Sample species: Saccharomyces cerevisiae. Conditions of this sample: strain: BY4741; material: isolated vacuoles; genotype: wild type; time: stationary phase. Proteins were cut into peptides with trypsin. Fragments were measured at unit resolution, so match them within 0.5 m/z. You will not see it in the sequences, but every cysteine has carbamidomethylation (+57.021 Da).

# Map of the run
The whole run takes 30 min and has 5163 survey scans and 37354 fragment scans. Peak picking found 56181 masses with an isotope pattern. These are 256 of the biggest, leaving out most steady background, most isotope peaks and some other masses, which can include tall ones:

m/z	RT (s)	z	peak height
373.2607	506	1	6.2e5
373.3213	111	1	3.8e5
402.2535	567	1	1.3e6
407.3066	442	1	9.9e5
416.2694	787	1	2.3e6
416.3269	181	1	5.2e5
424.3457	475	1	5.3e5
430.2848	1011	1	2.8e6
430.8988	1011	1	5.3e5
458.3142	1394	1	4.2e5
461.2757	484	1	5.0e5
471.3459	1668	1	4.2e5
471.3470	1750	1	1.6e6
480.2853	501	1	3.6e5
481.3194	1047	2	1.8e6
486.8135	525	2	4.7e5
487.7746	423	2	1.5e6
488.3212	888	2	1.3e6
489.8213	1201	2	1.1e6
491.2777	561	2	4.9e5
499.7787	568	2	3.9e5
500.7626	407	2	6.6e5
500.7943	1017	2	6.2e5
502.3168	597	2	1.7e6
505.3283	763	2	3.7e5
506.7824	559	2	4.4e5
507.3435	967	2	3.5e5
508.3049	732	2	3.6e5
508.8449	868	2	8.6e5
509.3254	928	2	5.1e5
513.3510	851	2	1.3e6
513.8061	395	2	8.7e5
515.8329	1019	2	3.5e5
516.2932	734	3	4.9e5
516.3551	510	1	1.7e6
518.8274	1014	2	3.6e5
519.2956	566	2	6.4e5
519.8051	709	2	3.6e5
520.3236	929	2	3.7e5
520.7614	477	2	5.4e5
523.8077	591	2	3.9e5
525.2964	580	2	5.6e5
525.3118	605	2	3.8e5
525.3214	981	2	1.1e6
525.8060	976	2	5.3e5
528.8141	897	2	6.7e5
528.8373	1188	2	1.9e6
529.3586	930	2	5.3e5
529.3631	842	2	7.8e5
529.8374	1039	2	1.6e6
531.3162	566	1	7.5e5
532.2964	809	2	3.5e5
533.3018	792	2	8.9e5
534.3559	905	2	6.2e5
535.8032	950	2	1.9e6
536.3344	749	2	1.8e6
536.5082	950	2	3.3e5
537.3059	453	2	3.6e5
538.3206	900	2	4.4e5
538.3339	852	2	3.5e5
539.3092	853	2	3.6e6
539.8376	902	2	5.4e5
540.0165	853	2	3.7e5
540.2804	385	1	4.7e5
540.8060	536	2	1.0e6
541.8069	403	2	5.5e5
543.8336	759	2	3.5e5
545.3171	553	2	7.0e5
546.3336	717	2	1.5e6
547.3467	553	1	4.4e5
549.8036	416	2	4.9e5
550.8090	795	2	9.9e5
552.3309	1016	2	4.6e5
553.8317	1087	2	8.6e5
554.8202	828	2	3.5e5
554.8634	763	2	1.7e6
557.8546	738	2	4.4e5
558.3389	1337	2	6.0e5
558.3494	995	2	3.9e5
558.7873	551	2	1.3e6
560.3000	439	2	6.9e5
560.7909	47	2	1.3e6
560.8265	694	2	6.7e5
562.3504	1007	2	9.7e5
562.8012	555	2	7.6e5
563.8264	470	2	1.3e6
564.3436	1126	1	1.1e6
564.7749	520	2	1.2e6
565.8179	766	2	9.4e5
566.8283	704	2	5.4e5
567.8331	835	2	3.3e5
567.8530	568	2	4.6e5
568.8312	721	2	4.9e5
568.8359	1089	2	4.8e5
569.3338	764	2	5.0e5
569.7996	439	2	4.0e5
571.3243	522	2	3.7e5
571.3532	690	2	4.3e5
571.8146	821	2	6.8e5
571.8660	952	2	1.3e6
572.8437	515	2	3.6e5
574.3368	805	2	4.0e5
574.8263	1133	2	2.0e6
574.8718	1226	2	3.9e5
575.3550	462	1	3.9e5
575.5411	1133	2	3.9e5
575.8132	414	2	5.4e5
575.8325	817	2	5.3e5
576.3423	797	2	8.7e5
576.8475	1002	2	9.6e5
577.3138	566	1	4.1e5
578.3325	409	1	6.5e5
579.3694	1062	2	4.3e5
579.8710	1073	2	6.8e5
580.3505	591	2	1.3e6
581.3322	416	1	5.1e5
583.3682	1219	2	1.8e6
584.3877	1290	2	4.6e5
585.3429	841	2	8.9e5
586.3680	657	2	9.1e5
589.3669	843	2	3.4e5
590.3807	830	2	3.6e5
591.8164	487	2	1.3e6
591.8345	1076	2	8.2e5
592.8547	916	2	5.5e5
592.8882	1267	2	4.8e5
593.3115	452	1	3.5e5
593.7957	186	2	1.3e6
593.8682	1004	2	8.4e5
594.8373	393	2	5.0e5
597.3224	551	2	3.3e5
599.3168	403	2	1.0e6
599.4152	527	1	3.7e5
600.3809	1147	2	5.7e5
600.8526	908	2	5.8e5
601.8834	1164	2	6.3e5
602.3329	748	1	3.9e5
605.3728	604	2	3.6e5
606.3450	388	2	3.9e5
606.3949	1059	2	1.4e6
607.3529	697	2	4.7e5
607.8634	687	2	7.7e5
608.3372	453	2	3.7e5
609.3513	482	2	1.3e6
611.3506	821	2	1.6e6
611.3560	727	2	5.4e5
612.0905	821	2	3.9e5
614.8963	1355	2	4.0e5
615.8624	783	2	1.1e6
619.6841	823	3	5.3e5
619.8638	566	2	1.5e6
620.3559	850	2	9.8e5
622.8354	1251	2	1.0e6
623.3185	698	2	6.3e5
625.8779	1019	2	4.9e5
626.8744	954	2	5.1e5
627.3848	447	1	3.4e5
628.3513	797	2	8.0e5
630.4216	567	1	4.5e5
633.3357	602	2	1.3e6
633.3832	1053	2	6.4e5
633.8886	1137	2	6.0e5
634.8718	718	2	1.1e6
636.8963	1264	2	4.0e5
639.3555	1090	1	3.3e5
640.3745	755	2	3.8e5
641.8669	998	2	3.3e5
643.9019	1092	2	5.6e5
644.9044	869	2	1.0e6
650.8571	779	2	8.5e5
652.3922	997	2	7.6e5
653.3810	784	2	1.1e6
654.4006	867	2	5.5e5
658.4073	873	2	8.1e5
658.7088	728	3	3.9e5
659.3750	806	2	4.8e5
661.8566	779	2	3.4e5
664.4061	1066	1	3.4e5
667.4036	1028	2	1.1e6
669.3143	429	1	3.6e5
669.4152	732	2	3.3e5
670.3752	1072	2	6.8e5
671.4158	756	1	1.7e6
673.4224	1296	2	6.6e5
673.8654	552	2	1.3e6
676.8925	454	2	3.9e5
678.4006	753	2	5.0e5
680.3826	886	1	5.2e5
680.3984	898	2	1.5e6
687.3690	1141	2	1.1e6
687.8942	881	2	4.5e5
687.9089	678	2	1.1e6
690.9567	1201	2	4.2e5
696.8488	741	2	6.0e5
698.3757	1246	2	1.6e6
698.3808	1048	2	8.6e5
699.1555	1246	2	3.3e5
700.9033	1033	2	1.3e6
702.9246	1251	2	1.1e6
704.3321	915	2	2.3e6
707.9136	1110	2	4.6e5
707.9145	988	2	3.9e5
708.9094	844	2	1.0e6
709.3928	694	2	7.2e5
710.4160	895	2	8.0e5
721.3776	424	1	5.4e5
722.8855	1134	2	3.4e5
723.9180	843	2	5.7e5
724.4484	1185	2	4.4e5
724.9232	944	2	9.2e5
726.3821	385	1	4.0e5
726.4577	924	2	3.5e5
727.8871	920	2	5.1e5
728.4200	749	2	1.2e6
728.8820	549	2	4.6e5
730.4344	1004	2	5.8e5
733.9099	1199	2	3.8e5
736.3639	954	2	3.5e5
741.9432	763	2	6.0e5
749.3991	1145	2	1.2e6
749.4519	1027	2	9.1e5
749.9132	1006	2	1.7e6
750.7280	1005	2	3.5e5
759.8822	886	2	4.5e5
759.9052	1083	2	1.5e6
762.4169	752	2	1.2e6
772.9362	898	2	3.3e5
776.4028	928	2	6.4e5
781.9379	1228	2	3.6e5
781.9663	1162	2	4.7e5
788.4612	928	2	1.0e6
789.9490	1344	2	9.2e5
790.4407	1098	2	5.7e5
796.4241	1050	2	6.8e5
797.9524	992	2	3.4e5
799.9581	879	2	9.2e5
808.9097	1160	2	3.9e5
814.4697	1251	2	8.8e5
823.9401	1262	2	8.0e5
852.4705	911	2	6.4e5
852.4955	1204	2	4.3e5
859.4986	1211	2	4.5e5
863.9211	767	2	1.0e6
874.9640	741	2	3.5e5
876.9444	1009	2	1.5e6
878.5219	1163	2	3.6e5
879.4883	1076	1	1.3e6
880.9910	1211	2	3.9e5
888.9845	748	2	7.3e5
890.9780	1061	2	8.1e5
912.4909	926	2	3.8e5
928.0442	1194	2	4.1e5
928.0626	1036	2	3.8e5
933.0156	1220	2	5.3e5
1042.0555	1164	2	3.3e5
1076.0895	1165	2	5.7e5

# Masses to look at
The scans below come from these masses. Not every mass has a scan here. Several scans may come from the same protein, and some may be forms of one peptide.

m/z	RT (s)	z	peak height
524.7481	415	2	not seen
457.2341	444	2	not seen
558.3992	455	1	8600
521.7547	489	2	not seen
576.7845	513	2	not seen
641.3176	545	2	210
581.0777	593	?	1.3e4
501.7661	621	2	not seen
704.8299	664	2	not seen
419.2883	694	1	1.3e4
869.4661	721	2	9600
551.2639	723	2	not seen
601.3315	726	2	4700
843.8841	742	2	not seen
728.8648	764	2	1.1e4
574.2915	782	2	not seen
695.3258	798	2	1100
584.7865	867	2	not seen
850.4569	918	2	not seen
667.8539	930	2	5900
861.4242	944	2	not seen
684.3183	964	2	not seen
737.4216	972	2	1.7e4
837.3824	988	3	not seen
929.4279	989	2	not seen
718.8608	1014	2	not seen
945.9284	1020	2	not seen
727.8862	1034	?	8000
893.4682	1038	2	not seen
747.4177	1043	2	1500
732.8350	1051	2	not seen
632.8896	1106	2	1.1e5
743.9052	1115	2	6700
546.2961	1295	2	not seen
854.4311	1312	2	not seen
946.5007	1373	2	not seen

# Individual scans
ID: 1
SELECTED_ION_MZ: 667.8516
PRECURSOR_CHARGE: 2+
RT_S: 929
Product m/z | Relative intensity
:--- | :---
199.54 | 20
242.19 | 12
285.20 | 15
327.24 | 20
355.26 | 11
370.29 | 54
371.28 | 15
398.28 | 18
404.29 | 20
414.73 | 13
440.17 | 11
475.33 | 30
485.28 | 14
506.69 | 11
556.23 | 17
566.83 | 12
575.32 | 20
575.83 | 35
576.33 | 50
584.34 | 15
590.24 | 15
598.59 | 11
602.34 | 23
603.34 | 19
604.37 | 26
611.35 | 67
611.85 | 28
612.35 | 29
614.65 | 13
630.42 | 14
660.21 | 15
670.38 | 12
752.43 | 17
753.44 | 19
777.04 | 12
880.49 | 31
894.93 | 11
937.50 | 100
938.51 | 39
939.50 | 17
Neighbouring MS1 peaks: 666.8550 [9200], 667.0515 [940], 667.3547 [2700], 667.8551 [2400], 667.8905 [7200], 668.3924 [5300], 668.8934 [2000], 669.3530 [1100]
Assignments:
* 404.29 = y4
* 475.33 = y5 +A
* 604.37 = y6 +E
* 880.49 = y8 +EF
* 937.50 = y9 +G
* 575.83 = y12 2+ +GGV
* 611.35 = y13 2+ +A
* 242.19 = b3 +IAG
* 398.28 = b5 +GV
* 584.34 = b7 +GE
* 370.29 = a5
* 938.51 = y9 13C
Suggested sequence: IAGGVGEFEAGISK (0.99)
From: Elongation factor 1-alpha (TEF1, P02994)

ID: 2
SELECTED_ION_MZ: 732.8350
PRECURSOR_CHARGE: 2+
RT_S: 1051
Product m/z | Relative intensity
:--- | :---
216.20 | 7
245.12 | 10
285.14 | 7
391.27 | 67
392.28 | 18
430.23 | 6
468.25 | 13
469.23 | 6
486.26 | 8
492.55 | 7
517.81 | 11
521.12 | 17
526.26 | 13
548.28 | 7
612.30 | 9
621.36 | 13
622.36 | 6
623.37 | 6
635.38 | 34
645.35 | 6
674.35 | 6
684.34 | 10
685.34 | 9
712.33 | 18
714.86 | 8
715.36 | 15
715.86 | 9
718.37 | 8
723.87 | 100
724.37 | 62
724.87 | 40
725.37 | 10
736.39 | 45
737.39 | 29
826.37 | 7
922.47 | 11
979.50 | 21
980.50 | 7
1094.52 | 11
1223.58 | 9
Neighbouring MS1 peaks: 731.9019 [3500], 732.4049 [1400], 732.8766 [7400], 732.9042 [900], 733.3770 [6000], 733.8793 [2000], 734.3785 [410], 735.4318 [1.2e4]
Assignments:
* 391.27 = y3 +PFK
* 621.36 = y5 +TE
* 736.39 = y6 +D
* 922.47 = y7 +W
* 979.50 = y8 +G
* 1094.52 = y9 +D
* 1223.58 = y10 +E
* 612.30 = y10 2+
* 486.26 = b4
* 718.37 = y6-H2O
* 468.25 = b4-H2O
* 526.26 = b5-NH3
* 712.33 = b6-NH3
* 826.37 = b7-H2O
* 723.87 = precursor-H2O 2+
* 392.28 = y3 13C
* 622.36 = y5 13C
* 980.50 = y8 13C
Suggested sequence: QLEDGWDTEPFK (0.99)
From: Cys-Gly metallodipeptidase DUG1 (DUG1, P43616)

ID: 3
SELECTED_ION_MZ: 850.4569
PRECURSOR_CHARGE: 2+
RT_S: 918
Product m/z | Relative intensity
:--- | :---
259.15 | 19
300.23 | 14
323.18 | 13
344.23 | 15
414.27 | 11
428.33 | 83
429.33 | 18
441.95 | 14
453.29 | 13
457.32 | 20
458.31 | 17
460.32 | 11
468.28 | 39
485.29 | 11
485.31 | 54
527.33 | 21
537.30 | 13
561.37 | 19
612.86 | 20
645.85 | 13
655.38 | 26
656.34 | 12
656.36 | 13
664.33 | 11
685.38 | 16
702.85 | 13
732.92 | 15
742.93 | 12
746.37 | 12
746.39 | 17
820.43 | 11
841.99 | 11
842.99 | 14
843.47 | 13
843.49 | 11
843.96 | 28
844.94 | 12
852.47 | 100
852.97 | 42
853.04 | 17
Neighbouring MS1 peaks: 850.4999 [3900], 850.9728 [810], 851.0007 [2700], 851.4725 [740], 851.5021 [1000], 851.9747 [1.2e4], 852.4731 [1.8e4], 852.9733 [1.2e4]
Assignments:
* 460.32 = y4
* 561.37 = y5 +T
* 485.31 = b4
* 468.28 = b4-NH3
* 457.32 = a4
Suggested sequence: KIDQPISIDETELAK (0.55)
From: Vacuolar membrane protein PEP3 (PEP3, P27801), if the peptide is right

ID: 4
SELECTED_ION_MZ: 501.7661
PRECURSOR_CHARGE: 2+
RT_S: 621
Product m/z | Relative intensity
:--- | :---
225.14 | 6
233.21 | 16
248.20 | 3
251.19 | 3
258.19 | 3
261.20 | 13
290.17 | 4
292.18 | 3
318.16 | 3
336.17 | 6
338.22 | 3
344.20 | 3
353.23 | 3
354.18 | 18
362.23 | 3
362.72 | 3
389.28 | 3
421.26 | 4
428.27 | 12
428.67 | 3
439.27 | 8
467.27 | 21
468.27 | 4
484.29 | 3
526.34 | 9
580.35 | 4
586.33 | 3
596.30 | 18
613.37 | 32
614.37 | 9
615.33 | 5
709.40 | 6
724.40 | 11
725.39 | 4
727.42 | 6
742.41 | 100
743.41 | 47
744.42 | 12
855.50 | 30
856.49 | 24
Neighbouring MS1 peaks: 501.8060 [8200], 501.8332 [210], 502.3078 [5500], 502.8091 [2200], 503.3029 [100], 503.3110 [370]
Assignments:
* 389.28 = y3 +LEK
* 526.34 = y4 +H
* 613.37 = y5 +S
* 742.41 = y6 +E
* 855.50 = y7 +L
* 428.27 = y7 2+
* 261.20 = b2 +FL
* 614.37 = b5 +ESH
* 727.42 = b6 +L
* 856.49 = b7 +E
* 258.19 = y2-H2O
* 724.40 = y6-H2O
* 709.40 = b6-H2O
* 233.21 = a2
* 362.23 = a3
* 586.33 = a5
* 596.30 = b5-H2O or y5-NH3
* 615.33 = b5 13C
* 743.41 = y6 13C
Suggested sequence: FLESHLEK (0.99)
From: Vacuolar membrane protein PEP3 (PEP3, P27801)

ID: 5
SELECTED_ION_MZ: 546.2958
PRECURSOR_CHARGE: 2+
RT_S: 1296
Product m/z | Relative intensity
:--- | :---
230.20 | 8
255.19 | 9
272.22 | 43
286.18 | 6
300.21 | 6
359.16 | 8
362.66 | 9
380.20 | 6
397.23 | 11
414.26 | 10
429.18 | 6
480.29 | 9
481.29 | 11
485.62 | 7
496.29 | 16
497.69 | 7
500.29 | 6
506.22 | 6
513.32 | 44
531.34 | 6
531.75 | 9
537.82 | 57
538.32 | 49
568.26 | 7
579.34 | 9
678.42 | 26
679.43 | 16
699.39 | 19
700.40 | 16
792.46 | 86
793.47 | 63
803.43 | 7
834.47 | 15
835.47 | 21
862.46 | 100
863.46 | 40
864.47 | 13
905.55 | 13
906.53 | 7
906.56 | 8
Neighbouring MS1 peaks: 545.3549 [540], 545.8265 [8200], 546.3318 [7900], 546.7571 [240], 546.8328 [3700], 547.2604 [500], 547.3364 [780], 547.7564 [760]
Assignments:
* 480.29 = y4
* 579.34 = y5 +V
* 678.42 = y6 +V
* 792.46 = y7 +N
* 905.55 = y8 +I
* 300.21 = b2 +WI
* 414.26 = b3 +N
* 513.32 = b4 +V
* 397.23 = b3-NH3
* 496.29 = b4-NH3
* 272.22 = a2
* 699.39 = a6
* 906.53 = y8 13C
Suggested sequence: WINVVDAFK (0.99)
From: Cys-Gly metallodipeptidase DUG1 (DUG1, P43616)

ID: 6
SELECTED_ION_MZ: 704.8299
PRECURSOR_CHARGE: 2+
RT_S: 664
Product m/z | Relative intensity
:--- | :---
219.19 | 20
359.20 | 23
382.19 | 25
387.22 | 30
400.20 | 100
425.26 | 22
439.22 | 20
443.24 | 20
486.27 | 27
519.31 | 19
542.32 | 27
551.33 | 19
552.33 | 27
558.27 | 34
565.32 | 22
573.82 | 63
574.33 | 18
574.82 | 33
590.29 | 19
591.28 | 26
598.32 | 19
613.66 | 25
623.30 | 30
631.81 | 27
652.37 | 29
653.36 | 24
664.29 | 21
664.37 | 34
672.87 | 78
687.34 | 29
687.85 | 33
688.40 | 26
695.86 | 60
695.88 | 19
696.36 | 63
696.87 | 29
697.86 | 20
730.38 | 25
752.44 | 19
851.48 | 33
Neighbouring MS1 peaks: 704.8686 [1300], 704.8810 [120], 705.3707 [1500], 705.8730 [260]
Assignments:
* 551.33 = y5
* 652.37 = y6 +T
* 851.48 = y8 +AQ
* 573.82 = y11 2+ +HSA
* 400.20 = b3 +DFH
* 558.27 = b5 +SA
* 382.19 = b3-H2O
* 695.86 = precursor-H2O 2+
Suggested sequence: DFHSAAQTLGSM(ox)K (0.99)
From: Vacuolar membrane protein PEP3 (PEP3, P27801)

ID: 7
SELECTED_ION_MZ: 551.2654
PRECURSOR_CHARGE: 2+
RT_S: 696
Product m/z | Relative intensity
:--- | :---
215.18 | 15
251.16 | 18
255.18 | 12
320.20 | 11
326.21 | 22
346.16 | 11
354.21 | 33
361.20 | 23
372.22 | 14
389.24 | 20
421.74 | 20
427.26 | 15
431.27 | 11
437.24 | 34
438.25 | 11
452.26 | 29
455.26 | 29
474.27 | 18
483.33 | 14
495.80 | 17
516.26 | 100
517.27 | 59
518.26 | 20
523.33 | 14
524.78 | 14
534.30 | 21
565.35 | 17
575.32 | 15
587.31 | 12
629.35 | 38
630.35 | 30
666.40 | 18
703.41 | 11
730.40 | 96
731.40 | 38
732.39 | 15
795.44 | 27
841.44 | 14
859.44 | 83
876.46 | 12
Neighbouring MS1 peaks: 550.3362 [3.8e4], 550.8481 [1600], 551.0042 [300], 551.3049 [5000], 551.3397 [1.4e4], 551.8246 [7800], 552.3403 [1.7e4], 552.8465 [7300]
Assignments:
* 255.18 = y2 +VH
* 516.26 = y4 +M(ox)N
* 629.35 = y5 +I
* 730.40 = y6 +T
* 859.44 = y7 +E
* 372.22 = b3 +ELE
* 841.44 = y7-H2O
* 354.21 = b3-H2O
* 455.26 = b4-H2O
* 215.18 = a2
* 731.40 = y6 13C
Suggested sequence: ELETIM(ox)NVH (0.99)
From: Vacuolar membrane protein PEP3 (PEP3, P27801)

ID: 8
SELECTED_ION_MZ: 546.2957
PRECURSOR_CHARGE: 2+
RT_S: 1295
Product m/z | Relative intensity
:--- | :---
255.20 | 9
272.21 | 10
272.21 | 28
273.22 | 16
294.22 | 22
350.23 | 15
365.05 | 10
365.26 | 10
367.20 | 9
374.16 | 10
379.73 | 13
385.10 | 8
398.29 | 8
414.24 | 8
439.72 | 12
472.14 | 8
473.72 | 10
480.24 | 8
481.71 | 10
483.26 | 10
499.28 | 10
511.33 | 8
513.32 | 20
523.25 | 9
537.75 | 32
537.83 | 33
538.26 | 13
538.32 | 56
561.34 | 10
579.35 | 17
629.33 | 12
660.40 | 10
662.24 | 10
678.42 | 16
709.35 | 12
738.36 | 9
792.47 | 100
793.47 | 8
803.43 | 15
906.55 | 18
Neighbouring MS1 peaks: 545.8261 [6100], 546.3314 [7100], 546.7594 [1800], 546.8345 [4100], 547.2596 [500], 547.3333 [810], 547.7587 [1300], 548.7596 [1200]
The same precursor as scan 5 and at about the same time. The peaks in common include that scan's b3, b4, y4, y5, y6 and y7.
Assignments:
* 294.22 = y2 +FK
* 365.26 = y3 +A
* 480.24 = y4 +D
* 579.35 = y5 +V
* 678.42 = y6 +V
* 792.47 = y7 +N
* 414.24 = b3 +WIN
* 513.32 = b4 +V
* 561.34 = y5-H2O
* 660.40 = y6-H2O
* 709.35 = b6-H2O
* 272.21 = a2
* 537.75 = precursor-H2O 2+
* 793.47 = y7 13C
Suggested sequence: WINVVDAFK (0.99)
From: Cys-Gly metallodipeptidase DUG1 (DUG1, P43616)

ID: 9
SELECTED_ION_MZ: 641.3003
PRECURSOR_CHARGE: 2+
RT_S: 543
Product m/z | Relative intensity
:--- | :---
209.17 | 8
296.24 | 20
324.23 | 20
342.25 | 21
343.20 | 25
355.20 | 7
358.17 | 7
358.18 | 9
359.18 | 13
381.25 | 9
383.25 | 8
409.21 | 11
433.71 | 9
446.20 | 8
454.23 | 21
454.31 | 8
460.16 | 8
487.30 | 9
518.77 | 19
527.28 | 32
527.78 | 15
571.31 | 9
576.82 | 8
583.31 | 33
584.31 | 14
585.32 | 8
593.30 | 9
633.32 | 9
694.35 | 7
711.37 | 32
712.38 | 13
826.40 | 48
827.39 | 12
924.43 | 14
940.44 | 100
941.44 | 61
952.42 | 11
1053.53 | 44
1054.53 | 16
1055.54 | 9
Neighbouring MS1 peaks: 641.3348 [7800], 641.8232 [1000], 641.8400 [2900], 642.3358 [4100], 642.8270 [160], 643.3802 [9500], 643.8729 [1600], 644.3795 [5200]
Assignments:
* 381.25 = y3 +YAK
* 583.31 = y5 +SD
* 711.37 = y6 +Q
* 826.40 = y7 +D
* 940.44 = y8 +N
* 1053.53 = y9 +I
* 527.28 = y9 2+
* 576.82 = y10 2+ +V
* 342.25 = b3 +EVI
* 571.31 = b5 +ND
* 694.35 = y6-NH3
* 324.23 = b3-H2O
* 584.31 = y5 13C
* 712.38 = y6 13C
* 827.39 = y7 13C
* 941.44 = y8 13C
* 1054.53 = y9 13C
Suggested sequence: EVINDQSDYAK (0.99)
From: Probable 1,3-beta-glucanosyltransferase GAS3 (GAS3, Q03655)

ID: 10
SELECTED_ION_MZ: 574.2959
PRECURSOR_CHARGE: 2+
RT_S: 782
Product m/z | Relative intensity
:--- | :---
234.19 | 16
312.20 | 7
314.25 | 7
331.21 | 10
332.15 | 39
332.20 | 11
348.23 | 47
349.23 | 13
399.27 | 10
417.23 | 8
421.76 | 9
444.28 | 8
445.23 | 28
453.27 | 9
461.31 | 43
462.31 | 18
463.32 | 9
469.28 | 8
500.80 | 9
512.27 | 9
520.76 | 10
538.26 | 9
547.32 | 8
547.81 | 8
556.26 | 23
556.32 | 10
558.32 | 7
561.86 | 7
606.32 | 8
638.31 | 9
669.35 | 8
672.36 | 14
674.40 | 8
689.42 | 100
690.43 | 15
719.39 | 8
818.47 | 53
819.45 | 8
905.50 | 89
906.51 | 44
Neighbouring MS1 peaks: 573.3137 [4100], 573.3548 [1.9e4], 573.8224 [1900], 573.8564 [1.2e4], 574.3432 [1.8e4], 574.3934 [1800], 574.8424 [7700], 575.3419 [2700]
Assignments:
* 234.19 = y2 +SK
* 348.23 = y3 +N
* 461.31 = y4 +I
* 689.42 = y6 +DI
* 818.47 = y7 +E
* 905.50 = y8 +S
* 453.27 = y8 2+
* 331.21 = y3-NH3
* 672.36 = y6-NH3
* 312.20 = b3-H2O
* 556.26 = b5-H2O
* 669.35 = b6-H2O
* 444.28 = y4-NH3 or y8-H2O 2+
* 462.31 = y4 13C
* 690.43 = y6 13C
* 819.45 = y7 13C
* 906.51 = y8 13C
Suggested sequence: EISEDIINSK (0.99)
From: Vacuolar membrane protein PEP3 (PEP3, P27801)

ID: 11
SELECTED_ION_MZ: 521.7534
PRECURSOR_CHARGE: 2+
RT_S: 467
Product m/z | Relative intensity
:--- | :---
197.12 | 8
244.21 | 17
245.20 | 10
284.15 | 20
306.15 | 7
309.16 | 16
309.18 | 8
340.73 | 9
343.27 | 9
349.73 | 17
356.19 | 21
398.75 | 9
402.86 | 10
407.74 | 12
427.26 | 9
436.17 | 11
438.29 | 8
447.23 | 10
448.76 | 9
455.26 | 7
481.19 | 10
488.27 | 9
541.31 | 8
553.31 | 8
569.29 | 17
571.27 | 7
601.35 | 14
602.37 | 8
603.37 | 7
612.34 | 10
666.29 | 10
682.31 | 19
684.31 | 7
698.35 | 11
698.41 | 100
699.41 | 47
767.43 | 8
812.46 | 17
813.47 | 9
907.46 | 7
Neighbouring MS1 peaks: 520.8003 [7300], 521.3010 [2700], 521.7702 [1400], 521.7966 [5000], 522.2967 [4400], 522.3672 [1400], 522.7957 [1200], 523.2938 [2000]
Assignments:
* 244.21 = y2 +PK
* 343.27 = y3 +V
* 601.35 = y5 +EE
* 698.41 = y6 +P
* 349.73 = y6 2+
* 812.46 = y7 +N
* 571.27 = b5
* 455.26 = y4-NH3
* 553.31 = b5-H2O
* 682.31 = b6-H2O
* 699.41 = y6 13C
* 813.47 = y7 13C
Suggested sequence: ETNPEEVPK (0.99)
From: Translationally-controlled tumor protein homolog (TMA19, P35691)

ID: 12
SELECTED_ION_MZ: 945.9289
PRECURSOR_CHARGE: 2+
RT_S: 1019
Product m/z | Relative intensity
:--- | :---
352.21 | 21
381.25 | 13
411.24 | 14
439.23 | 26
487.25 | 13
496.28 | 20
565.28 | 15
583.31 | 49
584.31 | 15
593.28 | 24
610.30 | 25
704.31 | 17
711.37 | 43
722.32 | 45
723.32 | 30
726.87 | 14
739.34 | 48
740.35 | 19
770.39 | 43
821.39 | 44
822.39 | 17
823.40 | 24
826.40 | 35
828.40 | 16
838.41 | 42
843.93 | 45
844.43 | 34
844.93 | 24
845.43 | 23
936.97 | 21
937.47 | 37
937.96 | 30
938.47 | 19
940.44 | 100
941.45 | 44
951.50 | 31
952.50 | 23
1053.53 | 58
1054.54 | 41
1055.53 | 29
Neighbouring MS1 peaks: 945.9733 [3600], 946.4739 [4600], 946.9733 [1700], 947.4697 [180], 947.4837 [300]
Relative to scan 9, this peptide measures about 609.26 Da heavier. The peaks in common include that scan's y3, y5, y6, y7, y8 and y9. Shifted by that mass: scan 9's b3 to 951.50 (b9 here).
Assignments:
* 381.25 = y3 +YAK
* 583.31 = y5 +SD
* 711.37 = y6 +Q
* 826.40 = y7 +D
* 940.44 = y8 +N
* 1053.53 = y9 +I
* 726.87 = y13 2+
* 770.39 = y14 2+ +S
* 843.93 = y15 2+ +F
* 352.21 = b3 +GFF
* 439.23 = b4 +S
* 610.30 = b6 +GN
* 739.34 = b7 +E
* 838.41 = b8 +V
* 951.50 = b9 +I
* 565.28 = y5-H2O
* 593.28 = b6-NH3
* 722.32 = b7-NH3
* 821.39 = b8-NH3
* 411.24 = a4
* 496.28 = y4 or b5
* 936.97 = precursor-H2O 2+
* 584.31 = y5 13C
* 740.35 = b7 13C
* 822.39 = b8-NH3 13C
* 941.45 = y8 13C
* 952.50 = b9 13C
* 1054.54 = y9 13C
Suggested sequence: GFFSGNEVINDQSDYAK (0.99)
From: Probable 1,3-beta-glucanosyltransferase GAS3 (GAS3, Q03655)

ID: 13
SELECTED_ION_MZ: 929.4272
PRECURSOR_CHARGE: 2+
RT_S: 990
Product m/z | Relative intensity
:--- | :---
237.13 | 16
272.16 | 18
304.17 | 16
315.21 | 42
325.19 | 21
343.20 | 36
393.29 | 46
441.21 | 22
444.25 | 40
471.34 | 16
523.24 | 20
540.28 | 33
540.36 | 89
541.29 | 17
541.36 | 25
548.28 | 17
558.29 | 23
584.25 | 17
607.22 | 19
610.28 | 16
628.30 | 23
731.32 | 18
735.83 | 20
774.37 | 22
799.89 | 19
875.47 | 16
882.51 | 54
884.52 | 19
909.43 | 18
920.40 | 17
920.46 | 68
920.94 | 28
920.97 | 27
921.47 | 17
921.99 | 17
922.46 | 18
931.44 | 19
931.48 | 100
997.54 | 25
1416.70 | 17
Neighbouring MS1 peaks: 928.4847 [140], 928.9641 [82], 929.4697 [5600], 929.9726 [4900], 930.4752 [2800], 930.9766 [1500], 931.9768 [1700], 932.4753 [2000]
Assignments:
* 393.29 = y3 +FVK
* 540.36 = y4 +F
* 882.51 = y7 +NEV
* 997.54 = y8 +D
* 272.16 = b3 +PSS
* 343.20 = b4 +A
* 444.25 = b5 +T
* 558.29 = b6 +N
* 774.37 = b8 +SE
* 523.24 = y4-NH3
* 325.19 = b4-H2O
* 628.30 = b7-NH3
* 315.21 = a4
* 920.46 = precursor-H2O 2+
Suggested sequence: PSSATNSESDNEVFFVK (0.99)
From: Probable 1,3-beta-glucanosyltransferase GAS3 (GAS3, Q03655)

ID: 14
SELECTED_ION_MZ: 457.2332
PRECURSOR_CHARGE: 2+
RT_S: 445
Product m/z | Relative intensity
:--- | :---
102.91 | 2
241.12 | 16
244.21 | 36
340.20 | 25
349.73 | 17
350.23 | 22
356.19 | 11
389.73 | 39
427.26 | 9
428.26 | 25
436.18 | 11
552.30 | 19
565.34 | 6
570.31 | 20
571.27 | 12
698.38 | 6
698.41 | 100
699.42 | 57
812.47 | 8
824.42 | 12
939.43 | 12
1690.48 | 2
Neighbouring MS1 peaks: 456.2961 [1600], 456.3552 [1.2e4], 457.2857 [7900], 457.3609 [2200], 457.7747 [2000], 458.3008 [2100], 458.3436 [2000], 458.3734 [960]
Against scan 11, the neutral mass is about 129.04 Da lighter. Shared peaks include that scan's y2, y6, y6 2+ and y7.
Assignments:
* 244.21 = y2 +PK
* 698.41 = y6
* 349.73 = y6 2+
* 812.47 = y7 +N
* 571.27 = b5
* 699.42 = y6 13C
Suggested sequence: TNPEEVPK (0.98)
From: Translationally-controlled tumor protein homolog (TMA19, P35691)

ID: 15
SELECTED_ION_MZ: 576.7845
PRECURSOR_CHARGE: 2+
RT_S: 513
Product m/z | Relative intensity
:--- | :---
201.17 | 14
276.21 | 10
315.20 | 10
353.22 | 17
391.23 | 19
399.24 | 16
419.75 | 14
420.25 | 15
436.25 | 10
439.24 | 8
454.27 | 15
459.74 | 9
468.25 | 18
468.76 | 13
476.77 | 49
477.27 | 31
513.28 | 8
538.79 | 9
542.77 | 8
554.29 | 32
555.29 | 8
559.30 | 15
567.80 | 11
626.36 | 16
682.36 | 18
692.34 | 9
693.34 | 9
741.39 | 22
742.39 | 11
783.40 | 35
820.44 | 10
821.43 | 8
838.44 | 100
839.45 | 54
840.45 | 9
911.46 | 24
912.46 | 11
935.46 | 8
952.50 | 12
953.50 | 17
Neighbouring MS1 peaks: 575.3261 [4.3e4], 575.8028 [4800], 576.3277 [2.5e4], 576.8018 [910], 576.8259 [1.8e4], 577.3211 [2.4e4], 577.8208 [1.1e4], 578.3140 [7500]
Assignments:
* 399.24 = y3 +HDK
* 513.28 = y4 +N
* 626.36 = y5 +L
* 741.39 = y6 +D
* 838.44 = y7 +P
* 419.75 = y7 2+
* 952.50 = y8 +N
* 476.77 = y8 2+
* 201.17 = b2 +SL
* 315.20 = b3 +N
* 820.44 = y7-H2O
* 935.46 = y8-NH3
* 567.80 = precursor-H2O 2+
* 742.39 = y6 13C
* 839.45 = y7 13C
Suggested sequence: SLNPDLNHDK (0.99)
From: Probable 1,3-beta-glucanosyltransferase GAS3 (GAS3, Q03655)

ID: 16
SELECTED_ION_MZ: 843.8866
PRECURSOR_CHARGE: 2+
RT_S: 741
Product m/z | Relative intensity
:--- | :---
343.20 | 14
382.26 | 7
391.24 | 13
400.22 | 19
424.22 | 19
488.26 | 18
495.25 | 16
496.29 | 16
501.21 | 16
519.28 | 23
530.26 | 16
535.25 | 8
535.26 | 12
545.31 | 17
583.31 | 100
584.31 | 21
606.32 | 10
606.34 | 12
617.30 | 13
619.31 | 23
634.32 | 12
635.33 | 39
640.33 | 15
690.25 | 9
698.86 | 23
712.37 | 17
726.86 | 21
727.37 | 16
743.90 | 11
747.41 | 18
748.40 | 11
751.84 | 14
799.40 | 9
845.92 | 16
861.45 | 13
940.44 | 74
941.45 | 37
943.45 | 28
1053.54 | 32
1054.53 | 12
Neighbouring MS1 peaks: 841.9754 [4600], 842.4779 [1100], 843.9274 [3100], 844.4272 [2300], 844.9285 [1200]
Against scan 12, the neutral mass is about 204.08 Da lighter. The peaks in common include that scan's y5, y8, y9 and y13 2+. Moved by the same mass: that scan's b7 to 535.26 (b5 here), b8 to 634.32 (b6 here), b9 to 747.41 (b7 here).
Assignments:
* 496.29 = y4
* 583.31 = y5 +S
* 940.44 = y8 +NDQ
* 1053.54 = y9 +I
* 726.86 = y13 2+
* 535.26 = b5
* 634.32 = b6 +V
* 747.41 = b7 +I
* 861.45 = b8 +N
* 617.30 = b6-NH3
* 606.34 = a6
* 584.31 = y5 13C
* 748.40 = b7 13C
* 941.45 = y8 13C
* 1054.53 = y9 13C
Suggested sequence: FSGNEVINDQSDYAK (0.99)
From: Probable 1,3-beta-glucanosyltransferase GAS3 (GAS3, Q03655)

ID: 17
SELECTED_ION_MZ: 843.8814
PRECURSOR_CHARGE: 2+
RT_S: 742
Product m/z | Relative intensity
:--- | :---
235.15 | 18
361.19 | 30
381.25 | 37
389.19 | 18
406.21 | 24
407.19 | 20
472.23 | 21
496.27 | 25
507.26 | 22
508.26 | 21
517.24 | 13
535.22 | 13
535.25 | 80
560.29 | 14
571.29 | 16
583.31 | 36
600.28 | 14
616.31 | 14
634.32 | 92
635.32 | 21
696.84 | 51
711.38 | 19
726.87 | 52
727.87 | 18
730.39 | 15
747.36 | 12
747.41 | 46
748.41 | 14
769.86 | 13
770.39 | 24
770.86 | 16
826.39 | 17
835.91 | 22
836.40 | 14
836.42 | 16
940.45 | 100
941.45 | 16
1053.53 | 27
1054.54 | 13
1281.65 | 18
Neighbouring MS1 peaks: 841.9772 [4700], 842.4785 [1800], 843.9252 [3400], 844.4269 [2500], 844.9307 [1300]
The same precursor as scan 16 and at about the same time. Shared peaks include scan 16's b5, b6, b7, y4, y5, y8, y9 and y13 2+.
Assignments:
* 381.25 = y3 +YAK
* 496.27 = y4 +D
* 583.31 = y5 +S
* 711.38 = y6 +Q
* 826.39 = y7 +D
* 940.45 = y8 +N
* 1053.53 = y9 +I
* 1281.65 = y11 +EV
* 726.87 = y13 2+ +GN
* 770.39 = y14 2+ +S
* 235.15 = b2 +FS
* 406.21 = b4 +GN
* 535.25 = b5 +E
* 634.32 = b6 +V
* 747.41 = b7 +I
* 389.19 = b4-NH3
* 517.24 = b5-H2O
* 616.31 = b6-H2O
* 730.39 = b7-NH3
* 507.26 = a5
* 635.32 = b6 13C
* 748.41 = b7 13C
* 941.45 = y8 13C
* 1054.54 = y9 13C
Suggested sequence: FSGNEVINDQSDYAK (0.99)
From: Probable 1,3-beta-glucanosyltransferase GAS3 (GAS3, Q03655)

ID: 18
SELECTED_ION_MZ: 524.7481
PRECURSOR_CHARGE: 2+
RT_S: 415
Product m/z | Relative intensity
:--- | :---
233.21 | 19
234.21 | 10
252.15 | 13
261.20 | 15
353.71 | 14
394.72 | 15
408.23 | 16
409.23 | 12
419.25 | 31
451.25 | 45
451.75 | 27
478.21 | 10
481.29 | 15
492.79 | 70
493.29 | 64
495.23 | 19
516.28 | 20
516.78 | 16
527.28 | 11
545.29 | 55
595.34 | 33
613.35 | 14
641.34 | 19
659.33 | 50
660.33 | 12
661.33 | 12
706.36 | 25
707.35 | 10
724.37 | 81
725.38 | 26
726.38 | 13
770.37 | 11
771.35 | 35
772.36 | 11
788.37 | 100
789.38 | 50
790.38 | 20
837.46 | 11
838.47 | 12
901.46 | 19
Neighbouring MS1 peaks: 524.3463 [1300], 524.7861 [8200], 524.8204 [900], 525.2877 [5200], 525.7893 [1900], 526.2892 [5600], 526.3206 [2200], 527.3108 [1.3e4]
Assignments:
* 408.23 = y3 +NM(ox)K
* 545.29 = y4 +H
* 659.33 = y5 +N
* 788.37 = y6 +E
* 394.72 = y6 2+
* 901.46 = y7 +L
* 451.25 = y7 2+
* 261.20 = b2 +FL
* 641.34 = b5 +ENH
* 527.28 = y4-H2O
* 770.37 = y6-H2O
* 771.35 = y6-NH3
* 233.21 = a2
* 613.35 = a5
* 660.33 = y5 13C
* 772.36 = y6-NH3 13C
* 789.38 = y6 13C
Suggested sequence: FLENHNM(ox)K (0.99)
From: Vacuolar membrane protein PEP3 (PEP3, P27801)

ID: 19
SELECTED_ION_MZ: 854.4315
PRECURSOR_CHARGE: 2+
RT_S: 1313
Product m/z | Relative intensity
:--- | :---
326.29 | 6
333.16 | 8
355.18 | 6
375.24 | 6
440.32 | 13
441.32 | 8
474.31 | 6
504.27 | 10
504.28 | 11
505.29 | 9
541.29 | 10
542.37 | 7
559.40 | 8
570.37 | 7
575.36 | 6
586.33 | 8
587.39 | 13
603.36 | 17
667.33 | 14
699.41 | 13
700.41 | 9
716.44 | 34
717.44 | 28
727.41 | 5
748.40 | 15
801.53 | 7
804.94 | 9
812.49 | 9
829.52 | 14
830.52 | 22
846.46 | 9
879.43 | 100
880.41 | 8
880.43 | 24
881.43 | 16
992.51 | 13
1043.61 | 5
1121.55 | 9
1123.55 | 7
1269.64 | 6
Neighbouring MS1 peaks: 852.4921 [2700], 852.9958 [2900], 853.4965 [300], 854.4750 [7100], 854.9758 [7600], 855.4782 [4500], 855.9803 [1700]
Assignments:
* 504.28 = y4
* 667.33 = y5 +Y
* 879.43 = y7 +PD
* 992.51 = y8 +L
* 1121.55 = y9 +E
* 748.40 = y12 2+ +LNF
* 804.94 = y13 2+ +L
* 326.29 = b3 +VLL
* 440.32 = b4 +N
* 587.39 = b5 +F
* 716.44 = b6 +E
* 829.52 = b7 +L
* 570.37 = b5-NH3
* 699.41 = b6-NH3
* 812.49 = b7-NH3
* 559.40 = a5
* 801.53 = a7
* 880.41 = y7 13C
Suggested sequence: VLLNFELPDYQNDK (0.99)
From: Vacuolar membrane protein PEP3 (PEP3, P27801)

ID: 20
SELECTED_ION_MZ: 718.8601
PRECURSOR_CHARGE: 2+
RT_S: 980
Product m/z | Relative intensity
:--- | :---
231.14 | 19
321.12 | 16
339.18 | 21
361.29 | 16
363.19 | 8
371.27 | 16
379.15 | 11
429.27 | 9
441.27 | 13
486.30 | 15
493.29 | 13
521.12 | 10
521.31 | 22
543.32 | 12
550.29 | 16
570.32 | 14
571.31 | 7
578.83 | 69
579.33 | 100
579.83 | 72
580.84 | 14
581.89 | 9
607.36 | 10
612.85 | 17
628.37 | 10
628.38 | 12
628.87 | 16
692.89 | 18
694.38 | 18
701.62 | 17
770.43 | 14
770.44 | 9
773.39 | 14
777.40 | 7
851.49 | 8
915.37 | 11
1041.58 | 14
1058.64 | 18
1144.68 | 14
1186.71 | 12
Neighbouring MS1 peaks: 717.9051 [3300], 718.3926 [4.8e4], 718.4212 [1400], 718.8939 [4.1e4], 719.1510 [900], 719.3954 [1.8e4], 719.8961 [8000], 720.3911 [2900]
Assignments:
* 441.27 = b3 +FRH
* 570.32 = b4 +E
* 770.43 = b6 +LS
* 429.27 = b7 2+ +S
* 1041.58 = b9 +LA
* 521.31 = b9 2+
* 578.83 = b10 2+ +D
* 628.38 = b11 2+ +V
* 379.15 = y3-NH3
Suggested sequence: FRHELSSLADVY (0.99)
From: Phosphoglycerate kinase (PGK1, P00560)

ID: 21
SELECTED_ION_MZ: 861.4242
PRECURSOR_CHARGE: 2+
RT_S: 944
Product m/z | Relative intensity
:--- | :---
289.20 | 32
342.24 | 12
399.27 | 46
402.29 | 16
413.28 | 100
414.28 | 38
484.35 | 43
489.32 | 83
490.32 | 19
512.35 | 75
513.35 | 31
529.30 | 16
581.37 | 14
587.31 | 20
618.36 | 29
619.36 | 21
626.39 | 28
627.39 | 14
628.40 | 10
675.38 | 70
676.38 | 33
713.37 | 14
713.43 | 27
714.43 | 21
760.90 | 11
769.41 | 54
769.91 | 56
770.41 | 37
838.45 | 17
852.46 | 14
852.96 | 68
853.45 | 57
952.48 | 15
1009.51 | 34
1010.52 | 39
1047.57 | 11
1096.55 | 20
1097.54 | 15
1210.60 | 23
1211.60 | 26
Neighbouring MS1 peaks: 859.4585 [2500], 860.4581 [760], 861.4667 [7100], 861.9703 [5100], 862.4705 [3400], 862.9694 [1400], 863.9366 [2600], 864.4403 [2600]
Assignments:
* 289.20 = y2 +NR
* 402.29 = y3 +L
* 489.32 = y4 +S
* 618.36 = y5 +E
* 675.38 = y6 +G
* 838.45 = y7 +Y
* 952.48 = y8 +N
* 1009.51 = y9 +G
* 1096.55 = y10 +S
* 1210.60 = y11 +N
* 769.41 = y14 2+ +LDV
* 413.28 = b4
* 512.35 = b5 +V
* 626.39 = b6 +N
* 713.43 = b7 +S
* 1047.57 = b10 +GNY
* 484.35 = a5
* 852.46 = precursor-H2O 2+
* 414.28 = b4 13C
* 490.32 = y4 13C
* 513.35 = b5 13C
* 627.39 = b6 13C
* 676.38 = y6 13C
* 1097.54 = y10 13C
Suggested sequence: AILDVNSGNYGESLNR (0.99)
From: Probable 1,3-beta-glucanosyltransferase GAS3 (GAS3, Q03655)

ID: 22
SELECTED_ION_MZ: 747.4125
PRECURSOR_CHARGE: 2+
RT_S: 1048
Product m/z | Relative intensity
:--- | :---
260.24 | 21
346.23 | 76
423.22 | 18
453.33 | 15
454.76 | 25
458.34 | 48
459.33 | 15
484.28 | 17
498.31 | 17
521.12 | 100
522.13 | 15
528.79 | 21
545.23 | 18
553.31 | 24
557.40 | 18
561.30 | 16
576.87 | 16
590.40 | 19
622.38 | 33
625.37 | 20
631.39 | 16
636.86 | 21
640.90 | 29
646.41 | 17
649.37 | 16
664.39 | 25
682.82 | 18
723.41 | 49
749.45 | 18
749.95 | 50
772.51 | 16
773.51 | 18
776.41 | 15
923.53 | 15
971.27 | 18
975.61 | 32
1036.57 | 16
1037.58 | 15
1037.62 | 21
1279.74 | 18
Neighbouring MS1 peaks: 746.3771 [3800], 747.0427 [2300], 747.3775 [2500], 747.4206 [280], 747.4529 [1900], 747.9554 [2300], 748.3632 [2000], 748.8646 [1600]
Assignments:
* 260.24 = y2 +LK
* 458.34 = y4 +PT
* 557.40 = y5 +V
* 454.76 = y8 2+ +HVD
* 1037.62 = y9 +E
* 1279.74 = y11 +EI
* 723.41 = b6
* 1036.57 = b9 +VDV
* 631.39 = y11-H2O 2+
* 459.33 = y4 13C
Suggested sequence: TIEIEHVDVPTLK (0.99)
From: Phosphoribosylaminoimidazole carboxylase (ADE2, P21264)

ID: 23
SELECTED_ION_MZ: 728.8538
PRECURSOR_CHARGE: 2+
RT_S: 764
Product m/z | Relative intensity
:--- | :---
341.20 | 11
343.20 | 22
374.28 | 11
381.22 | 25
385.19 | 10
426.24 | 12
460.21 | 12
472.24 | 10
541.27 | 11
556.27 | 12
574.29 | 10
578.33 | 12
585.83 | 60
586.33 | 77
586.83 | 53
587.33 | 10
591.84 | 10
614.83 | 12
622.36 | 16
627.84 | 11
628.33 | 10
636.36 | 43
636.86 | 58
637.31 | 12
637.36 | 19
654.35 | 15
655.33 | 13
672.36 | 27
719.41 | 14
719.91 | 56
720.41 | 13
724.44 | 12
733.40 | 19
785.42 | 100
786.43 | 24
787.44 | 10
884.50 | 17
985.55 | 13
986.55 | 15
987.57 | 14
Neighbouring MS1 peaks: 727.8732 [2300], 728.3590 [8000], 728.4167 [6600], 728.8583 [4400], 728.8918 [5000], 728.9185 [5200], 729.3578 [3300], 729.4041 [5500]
Assignments:
* 381.22 = y3 +M(ox)SK
* 622.36 = y5 +QI
* 785.42 = y6 +Y
* 884.50 = y7 +V
* 985.55 = y8 +T
* 614.83 = y10 2+ +NE
* 343.20 = b3 +LDN
* 472.24 = b4 +E
* 672.36 = b6 +TV
* 556.27 = b5-NH3
* 654.35 = b6-H2O
* 719.91 = precursor-H2O 2+
* 786.43 = y6 13C
Suggested sequence: LDNETVYQIM(ox)SK (0.99)
From: Vacuolar membrane protein PEP3 (PEP3, P27801)

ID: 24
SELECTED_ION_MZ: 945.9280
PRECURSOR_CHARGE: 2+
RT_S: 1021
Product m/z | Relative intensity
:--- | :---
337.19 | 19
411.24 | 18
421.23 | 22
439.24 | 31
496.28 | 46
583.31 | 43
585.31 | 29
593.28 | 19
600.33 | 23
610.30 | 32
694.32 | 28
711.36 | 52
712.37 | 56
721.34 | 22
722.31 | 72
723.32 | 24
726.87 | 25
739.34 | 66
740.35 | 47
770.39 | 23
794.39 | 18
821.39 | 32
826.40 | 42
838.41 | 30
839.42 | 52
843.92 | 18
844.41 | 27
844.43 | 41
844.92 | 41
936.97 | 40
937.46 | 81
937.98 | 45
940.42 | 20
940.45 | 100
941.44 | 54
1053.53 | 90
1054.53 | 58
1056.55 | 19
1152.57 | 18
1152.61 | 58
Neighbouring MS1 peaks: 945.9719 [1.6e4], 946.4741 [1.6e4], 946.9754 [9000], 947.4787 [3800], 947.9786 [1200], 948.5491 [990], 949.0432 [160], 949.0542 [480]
Same precursor as scan 12 and at about the same time. The peaks in common include scan 12's y5, y6, y7, y8, y9, y13 2+, y14 2+ and y15 2+.
Assignments:
* 583.31 = y5
* 711.36 = y6 +Q
* 826.40 = y7 +D
* 940.45 = y8 +N
* 1053.53 = y9 +I
* 1152.61 = y10 +V
* 726.87 = y13 2+ +GNE
* 770.39 = y14 2+ +S
* 843.92 = y15 2+ +F
* 439.24 = b4
* 610.30 = b6 +GN
* 739.34 = b7 +E
* 838.41 = b8 +V
* 694.32 = y6-NH3
* 421.23 = b4-H2O
* 593.28 = b6-NH3
* 721.34 = b7-H2O
* 722.31 = b7-NH3
* 821.39 = b8-NH3
* 411.24 = a4
* 496.28 = y4 or b5
* 936.97 = precursor-H2O 2+
* 723.32 = b7-NH3 13C
* 941.44 = y8 13C
* 1054.53 = y9 13C
Suggested sequence: GFFSGNEVINDQSDYAK (0.99)
From: Probable 1,3-beta-glucanosyltransferase GAS3 (GAS3, Q03655)

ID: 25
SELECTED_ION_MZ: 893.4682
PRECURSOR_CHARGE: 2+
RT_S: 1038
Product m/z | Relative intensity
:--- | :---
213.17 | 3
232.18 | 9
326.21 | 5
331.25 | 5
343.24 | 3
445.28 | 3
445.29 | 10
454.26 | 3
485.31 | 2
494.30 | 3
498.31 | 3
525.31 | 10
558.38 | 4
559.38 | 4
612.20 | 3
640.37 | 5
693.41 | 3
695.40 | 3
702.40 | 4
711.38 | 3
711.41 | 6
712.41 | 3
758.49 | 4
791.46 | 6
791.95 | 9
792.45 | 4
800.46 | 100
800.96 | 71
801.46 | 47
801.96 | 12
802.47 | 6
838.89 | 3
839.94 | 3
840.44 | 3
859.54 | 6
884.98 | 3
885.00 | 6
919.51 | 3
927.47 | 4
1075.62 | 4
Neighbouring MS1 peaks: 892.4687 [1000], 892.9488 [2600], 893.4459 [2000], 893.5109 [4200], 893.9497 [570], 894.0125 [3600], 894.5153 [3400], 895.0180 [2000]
Assignments:
* 232.18 = y2 +GR
* 331.25 = y3 +V
* 445.29 = y4 +N
* 558.38 = y5 +L
* 758.49 = y7 +SL
* 859.54 = y8 +T
* 1075.62 = y10 +SE
* 702.40 = y13 2+ +EQA
* 800.46 = y15 2+ +PV
* 640.37 = b6
* 711.41 = b7 +A
* 927.47 = b9 +SE
* 494.30 = b5-H2O
* 693.41 = b7-H2O
* 712.41 = b7 13C
Suggested sequence: SVPVEQASETSLLNVGR (0.99)
From: Phosphoribosylaminoimidazole carboxylase (ADE2, P21264)

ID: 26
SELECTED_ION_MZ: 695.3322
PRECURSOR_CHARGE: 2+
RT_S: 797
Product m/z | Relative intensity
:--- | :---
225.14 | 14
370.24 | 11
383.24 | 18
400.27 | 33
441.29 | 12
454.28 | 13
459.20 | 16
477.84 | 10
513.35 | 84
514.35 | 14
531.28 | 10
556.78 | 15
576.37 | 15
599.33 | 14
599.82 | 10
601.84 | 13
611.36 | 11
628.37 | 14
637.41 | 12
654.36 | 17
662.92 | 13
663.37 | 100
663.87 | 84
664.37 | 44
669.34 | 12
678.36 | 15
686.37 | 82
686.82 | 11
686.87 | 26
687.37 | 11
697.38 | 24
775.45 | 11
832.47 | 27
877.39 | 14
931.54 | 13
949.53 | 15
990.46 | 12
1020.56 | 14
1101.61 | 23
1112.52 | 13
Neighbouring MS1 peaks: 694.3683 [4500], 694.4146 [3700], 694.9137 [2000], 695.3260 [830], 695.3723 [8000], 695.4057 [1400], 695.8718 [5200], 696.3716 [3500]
Assignments:
* 400.27 = y3 +PQR
* 513.35 = y4 +L
* 628.37 = y5 +D
* 775.45 = y6 +F
* 832.47 = y7 +G
* 931.54 = y8 +V
* 225.14 = b2 +HS
* 459.20 = b4 +SM(ox)
* 877.39 = b8
* 990.46 = b9 +L
* 383.24 = y3-NH3
* 611.36 = y5-NH3
* 441.29 = b4-H2O
* 686.37 = precursor-H2O 2+
* 514.35 = y4 13C
Suggested sequence: HSSM(ox)VGFDLPQR (0.99)
From: Phosphoglycerate kinase (PGK1, P00560)

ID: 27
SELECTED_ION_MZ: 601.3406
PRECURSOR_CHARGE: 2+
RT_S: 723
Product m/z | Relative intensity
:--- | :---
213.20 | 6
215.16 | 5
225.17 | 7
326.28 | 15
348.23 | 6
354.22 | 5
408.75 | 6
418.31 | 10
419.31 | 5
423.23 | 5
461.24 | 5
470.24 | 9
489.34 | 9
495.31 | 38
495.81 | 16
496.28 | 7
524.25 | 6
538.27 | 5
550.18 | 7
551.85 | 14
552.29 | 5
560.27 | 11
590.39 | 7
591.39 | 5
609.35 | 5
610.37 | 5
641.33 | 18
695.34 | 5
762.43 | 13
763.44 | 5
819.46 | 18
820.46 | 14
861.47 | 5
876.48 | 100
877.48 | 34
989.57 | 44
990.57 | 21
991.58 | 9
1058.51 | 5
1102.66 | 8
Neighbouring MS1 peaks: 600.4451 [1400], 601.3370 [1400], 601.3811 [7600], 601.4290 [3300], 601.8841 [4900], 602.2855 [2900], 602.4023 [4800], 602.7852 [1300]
Assignments:
* 418.31 = y4
* 489.34 = y5 +A
* 590.39 = y6 +T
* 762.43 = y8 +GD
* 819.46 = y9 +G
* 876.48 = y10 +G
* 989.57 = y11 +I
* 495.31 = y11 2+
* 1102.66 = y12 +I
* 551.85 = y12 2+
* 213.20 = b2 +VI
* 326.28 = b3 +I
* 695.34 = b8-H2O
* 763.44 = y8 13C
* 877.48 = y10 13C
* 990.57 = y11 13C
Suggested sequence: VIIGGGDTATVAK (0.99)
From: Phosphoglycerate kinase (PGK1, P00560)

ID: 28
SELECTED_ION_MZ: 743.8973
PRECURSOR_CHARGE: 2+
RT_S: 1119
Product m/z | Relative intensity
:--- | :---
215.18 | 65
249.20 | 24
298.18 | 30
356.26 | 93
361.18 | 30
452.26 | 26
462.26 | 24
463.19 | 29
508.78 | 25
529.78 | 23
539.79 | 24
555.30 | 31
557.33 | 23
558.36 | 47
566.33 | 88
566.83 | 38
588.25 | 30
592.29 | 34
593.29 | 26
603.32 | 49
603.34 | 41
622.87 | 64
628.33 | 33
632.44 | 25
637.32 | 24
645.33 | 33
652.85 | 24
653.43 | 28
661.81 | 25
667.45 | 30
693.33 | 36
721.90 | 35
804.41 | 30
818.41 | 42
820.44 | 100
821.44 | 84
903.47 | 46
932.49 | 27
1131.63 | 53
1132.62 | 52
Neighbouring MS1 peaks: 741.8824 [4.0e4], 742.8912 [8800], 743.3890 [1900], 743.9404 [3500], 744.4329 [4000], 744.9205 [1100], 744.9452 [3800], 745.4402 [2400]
Assignments:
* 820.44 = y7
* 1131.63 = y10 +PTI
* 566.33 = y10 2+
* 622.87 = y11 2+ +L
* 356.26 = b3 +EIL
* 667.45 = b6 +PTI
* 215.18 = a2
Suggested sequence: EILPTIPHNDQPI (0.45) / LELIDSFGLSQHK (0.20)
From: Nucleolar protein NET1 (NET1, P47035), if the peptide is right

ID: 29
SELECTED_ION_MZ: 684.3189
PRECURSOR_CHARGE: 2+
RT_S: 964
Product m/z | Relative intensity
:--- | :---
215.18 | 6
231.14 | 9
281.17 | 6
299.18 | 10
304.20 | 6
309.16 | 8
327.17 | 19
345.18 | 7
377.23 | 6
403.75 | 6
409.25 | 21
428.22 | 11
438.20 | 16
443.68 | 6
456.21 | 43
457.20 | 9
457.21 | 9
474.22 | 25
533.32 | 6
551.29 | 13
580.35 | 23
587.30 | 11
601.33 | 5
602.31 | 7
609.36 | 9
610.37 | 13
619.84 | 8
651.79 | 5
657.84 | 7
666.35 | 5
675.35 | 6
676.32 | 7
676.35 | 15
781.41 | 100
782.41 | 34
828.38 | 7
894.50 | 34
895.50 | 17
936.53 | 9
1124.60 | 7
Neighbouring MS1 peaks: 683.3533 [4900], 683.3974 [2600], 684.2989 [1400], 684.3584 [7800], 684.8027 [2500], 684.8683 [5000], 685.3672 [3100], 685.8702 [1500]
Assignments:
* 409.25 = y3 +FDK
* 609.36 = y5 +SI
* 781.41 = y7 +GD
* 894.50 = y8 +I
* 1124.60 = y10 +TE
* 619.84 = y11 2+ +N
* 345.18 = b3 +ENT
* 474.22 = b4 +E
* 587.30 = b5 +I
* 327.17 = b3-H2O
* 456.21 = b4-H2O
* 828.38 = b8-H2O
* 675.35 = precursor-H2O 2+
* 782.41 = y7 13C
* 895.50 = y8 13C
Suggested sequence: ENTEIGDSIFDK (0.99)
From: Phosphoglycerate kinase (PGK1, P00560)

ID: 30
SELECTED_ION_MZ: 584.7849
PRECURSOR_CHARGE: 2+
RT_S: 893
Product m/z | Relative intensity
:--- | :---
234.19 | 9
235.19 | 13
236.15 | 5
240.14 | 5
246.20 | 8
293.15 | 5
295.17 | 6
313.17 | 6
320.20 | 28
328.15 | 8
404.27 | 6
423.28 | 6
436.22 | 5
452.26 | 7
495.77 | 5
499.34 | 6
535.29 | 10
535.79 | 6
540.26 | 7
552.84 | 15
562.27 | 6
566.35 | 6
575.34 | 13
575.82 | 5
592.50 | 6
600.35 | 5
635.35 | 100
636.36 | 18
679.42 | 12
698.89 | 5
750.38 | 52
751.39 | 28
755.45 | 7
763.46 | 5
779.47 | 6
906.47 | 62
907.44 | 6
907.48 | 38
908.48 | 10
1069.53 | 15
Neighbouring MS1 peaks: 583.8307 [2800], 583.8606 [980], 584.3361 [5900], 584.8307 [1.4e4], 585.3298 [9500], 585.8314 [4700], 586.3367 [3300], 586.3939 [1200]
Assignments:
* 423.28 = y3 +FTR
* 635.35 = y5 +PD
* 750.38 = y6 +D
* 906.47 = y8 +GV
* 1069.53 = y9 +Y
* 535.29 = y9 2+
* 320.20 = b3 +VYG
* 235.19 = a2
* 575.82 = precursor-H2O 2+
* 636.36 = y5 13C
* 751.39 = y6 13C
* 907.44 = y8 13C
Suggested sequence: VYGVDPDFTR (0.99)
From: Cys-Gly metallodipeptidase DUG1 (DUG1, P43616)

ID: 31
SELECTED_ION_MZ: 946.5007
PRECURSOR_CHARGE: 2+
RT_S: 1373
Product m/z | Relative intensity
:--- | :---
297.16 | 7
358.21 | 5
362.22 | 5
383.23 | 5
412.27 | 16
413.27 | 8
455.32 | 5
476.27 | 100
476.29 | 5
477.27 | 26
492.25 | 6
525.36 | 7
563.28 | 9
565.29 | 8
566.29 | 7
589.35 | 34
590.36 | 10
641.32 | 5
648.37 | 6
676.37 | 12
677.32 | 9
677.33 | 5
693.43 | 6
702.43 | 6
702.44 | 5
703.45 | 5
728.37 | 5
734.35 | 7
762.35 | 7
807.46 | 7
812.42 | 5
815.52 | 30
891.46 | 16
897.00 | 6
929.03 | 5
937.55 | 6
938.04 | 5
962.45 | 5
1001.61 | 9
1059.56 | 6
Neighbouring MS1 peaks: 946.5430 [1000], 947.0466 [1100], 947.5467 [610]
Assignments:
* 476.27 = y4
* 589.35 = y5 +L
* 702.43 = y6 +L
* 815.52 = y7 +L
* 1001.61 = y9 +SV
* 492.25 = b4
* 563.28 = b5 +A
* 676.37 = b6 +L
* 891.46 = b8 +NT
* 362.22 = y3-NH3
* 1059.56 = b10-H2O
* 648.37 = a6
* 762.35 = a7
* 937.55 = precursor-H2O 2+
* 590.36 = y5 13C
Suggested sequence: TFQDALNTSVLLLPM(ox)GR (0.99)
From: Cys-Gly metallodipeptidase DUG1 (DUG1, P43616)

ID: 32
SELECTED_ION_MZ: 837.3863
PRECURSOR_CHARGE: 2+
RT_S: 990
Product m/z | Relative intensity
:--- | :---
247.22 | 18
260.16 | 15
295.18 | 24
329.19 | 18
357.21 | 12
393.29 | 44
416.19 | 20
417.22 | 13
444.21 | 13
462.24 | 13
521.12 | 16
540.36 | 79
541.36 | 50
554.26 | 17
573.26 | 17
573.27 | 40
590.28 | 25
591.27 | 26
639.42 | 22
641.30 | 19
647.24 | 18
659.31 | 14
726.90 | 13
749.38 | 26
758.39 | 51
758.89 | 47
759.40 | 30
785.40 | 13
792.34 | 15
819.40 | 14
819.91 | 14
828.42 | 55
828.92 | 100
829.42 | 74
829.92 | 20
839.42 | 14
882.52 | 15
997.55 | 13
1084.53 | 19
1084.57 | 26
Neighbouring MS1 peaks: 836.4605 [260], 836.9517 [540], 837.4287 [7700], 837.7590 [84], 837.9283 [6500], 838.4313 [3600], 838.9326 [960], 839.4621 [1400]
Against scan 13, this peptide measures about 184.08 Da lighter. The peaks in common include that scan's y3, y4, y7 and y8. Shifted by that mass: scan 13's b5 to 260.16 (b3 here), b8 to 590.28 (b6 here).
Assignments:
* 393.29 = y3 +FVK
* 540.36 = y4 +F
* 639.42 = y5 +V
* 882.52 = y7 +NE
* 997.55 = y8 +D
* 1084.57 = y9 +S
* 758.39 = y13 2+
* 260.16 = b3 +SAT
* 590.28 = b6 +NSE
* 792.34 = b8 +SD
* 357.21 = b4-NH3
* 444.21 = b5-NH3
* 573.27 = b6-NH3
* 659.31 = b7-H2O
* 828.42 = precursor-H2O 2+
Suggested sequence: SATNSESDNEVFFVK (0.99)
From: Probable 1,3-beta-glucanosyltransferase GAS3 (GAS3, Q03655)

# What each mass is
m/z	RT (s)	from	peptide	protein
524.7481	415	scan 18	FLENHNM(ox)K	PEP3
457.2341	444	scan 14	TNPEEVPK	TMA19
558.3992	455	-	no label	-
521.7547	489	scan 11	ETNPEEVPK	TMA19
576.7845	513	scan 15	SLNPDLNHDK	GAS3
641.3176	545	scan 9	EVINDQSDYAK	GAS3
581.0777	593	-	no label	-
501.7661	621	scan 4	FLESHLEK	PEP3
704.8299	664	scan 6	DFHSAAQTLGSM(ox)K	PEP3
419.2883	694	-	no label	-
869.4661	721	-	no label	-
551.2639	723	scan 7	ELETIM(ox)NVH	PEP3
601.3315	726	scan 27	VIIGGGDTATVAK	PGK1
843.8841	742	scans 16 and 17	FSGNEVINDQSDYAK	GAS3
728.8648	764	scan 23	LDNETVYQIM(ox)SK	PEP3
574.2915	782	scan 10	EISEDIINSK	PEP3
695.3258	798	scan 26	HSSM(ox)VGFDLPQR	PGK1
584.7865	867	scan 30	VYGVDPDFTR	DUG1
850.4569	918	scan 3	KIDQPISIDETELAK (uncertain)	PEP3, if the peptide is right
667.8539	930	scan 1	IAGGVGEFEAGISK	TEF1
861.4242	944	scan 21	AILDVNSGNYGESLNR	GAS3
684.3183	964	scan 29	ENTEIGDSIFDK	PGK1
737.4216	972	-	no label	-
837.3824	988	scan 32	SATNSESDNEVFFVK	GAS3
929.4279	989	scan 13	PSSATNSESDNEVFFVK	GAS3
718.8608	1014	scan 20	FRHELSSLADVY	PGK1
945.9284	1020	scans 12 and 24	GFFSGNEVINDQSDYAK	GAS3
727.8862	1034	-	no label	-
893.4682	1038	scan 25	SVPVEQASETSLLNVGR	ADE2
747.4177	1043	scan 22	TIEIEHVDVPTLK	ADE2
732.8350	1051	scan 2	QLEDGWDTEPFK	DUG1
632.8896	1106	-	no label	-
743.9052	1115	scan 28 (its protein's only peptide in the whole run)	EILPTIPHNDQPI (only a guess)	NET1, if the peptide is right (rests on one peptide)
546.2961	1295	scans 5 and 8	WINVVDAFK	DUG1
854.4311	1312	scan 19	VLLNFELPDYQNDK	PEP3
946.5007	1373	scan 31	TFQDALNTSVLLLPM(ox)GR	DUG1

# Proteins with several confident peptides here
- Scans 2, 5, 8, 30 and 31: 4 peptides of Cys-Gly metallodipeptidase DUG1 (DUG1, P43616). These scans cover residues 109-120, 145-153, 409-418 and 428-444 of its 481 residues.
- Scans 4, 6, 7, 10, 18, 19 and 23: 7 peptides of Vacuolar membrane protein PEP3 (PEP3, P27801). These scans cover residues 59-67, 243-256, 383-395, 485-504, 781-788 and 791-800 of its 918 residues. Scan 3 may belong here too.
- Scans 9, 12, 13, 15, 16, 17, 21, 24 and 32: 7 peptides of Probable 1,3-beta-glucanosyltransferase GAS3 (GAS3, Q03655). These scans cover residues 35-51, 97-106, 118-133 and 163-179 of its 524 residues.
- Scans 11 and 14: 2 peptides of Translationally-controlled tumor protein homolog (TMA19, P35691). These scans cover residues 100-108 of its 167 residues.
- Scans 20, 26, 27 and 29: 4 peptides of Phosphoglycerate kinase (PGK1, P00560). These scans cover residues 148-159, 171-182, 247-258 and 367-379 of its 416 residues.
- Scans 22 and 25: 2 peptides of Phosphoribosylaminoimidazole carboxylase (ADE2, P21264). These scans cover residues 70-82 and 123-139 of its 571 residues.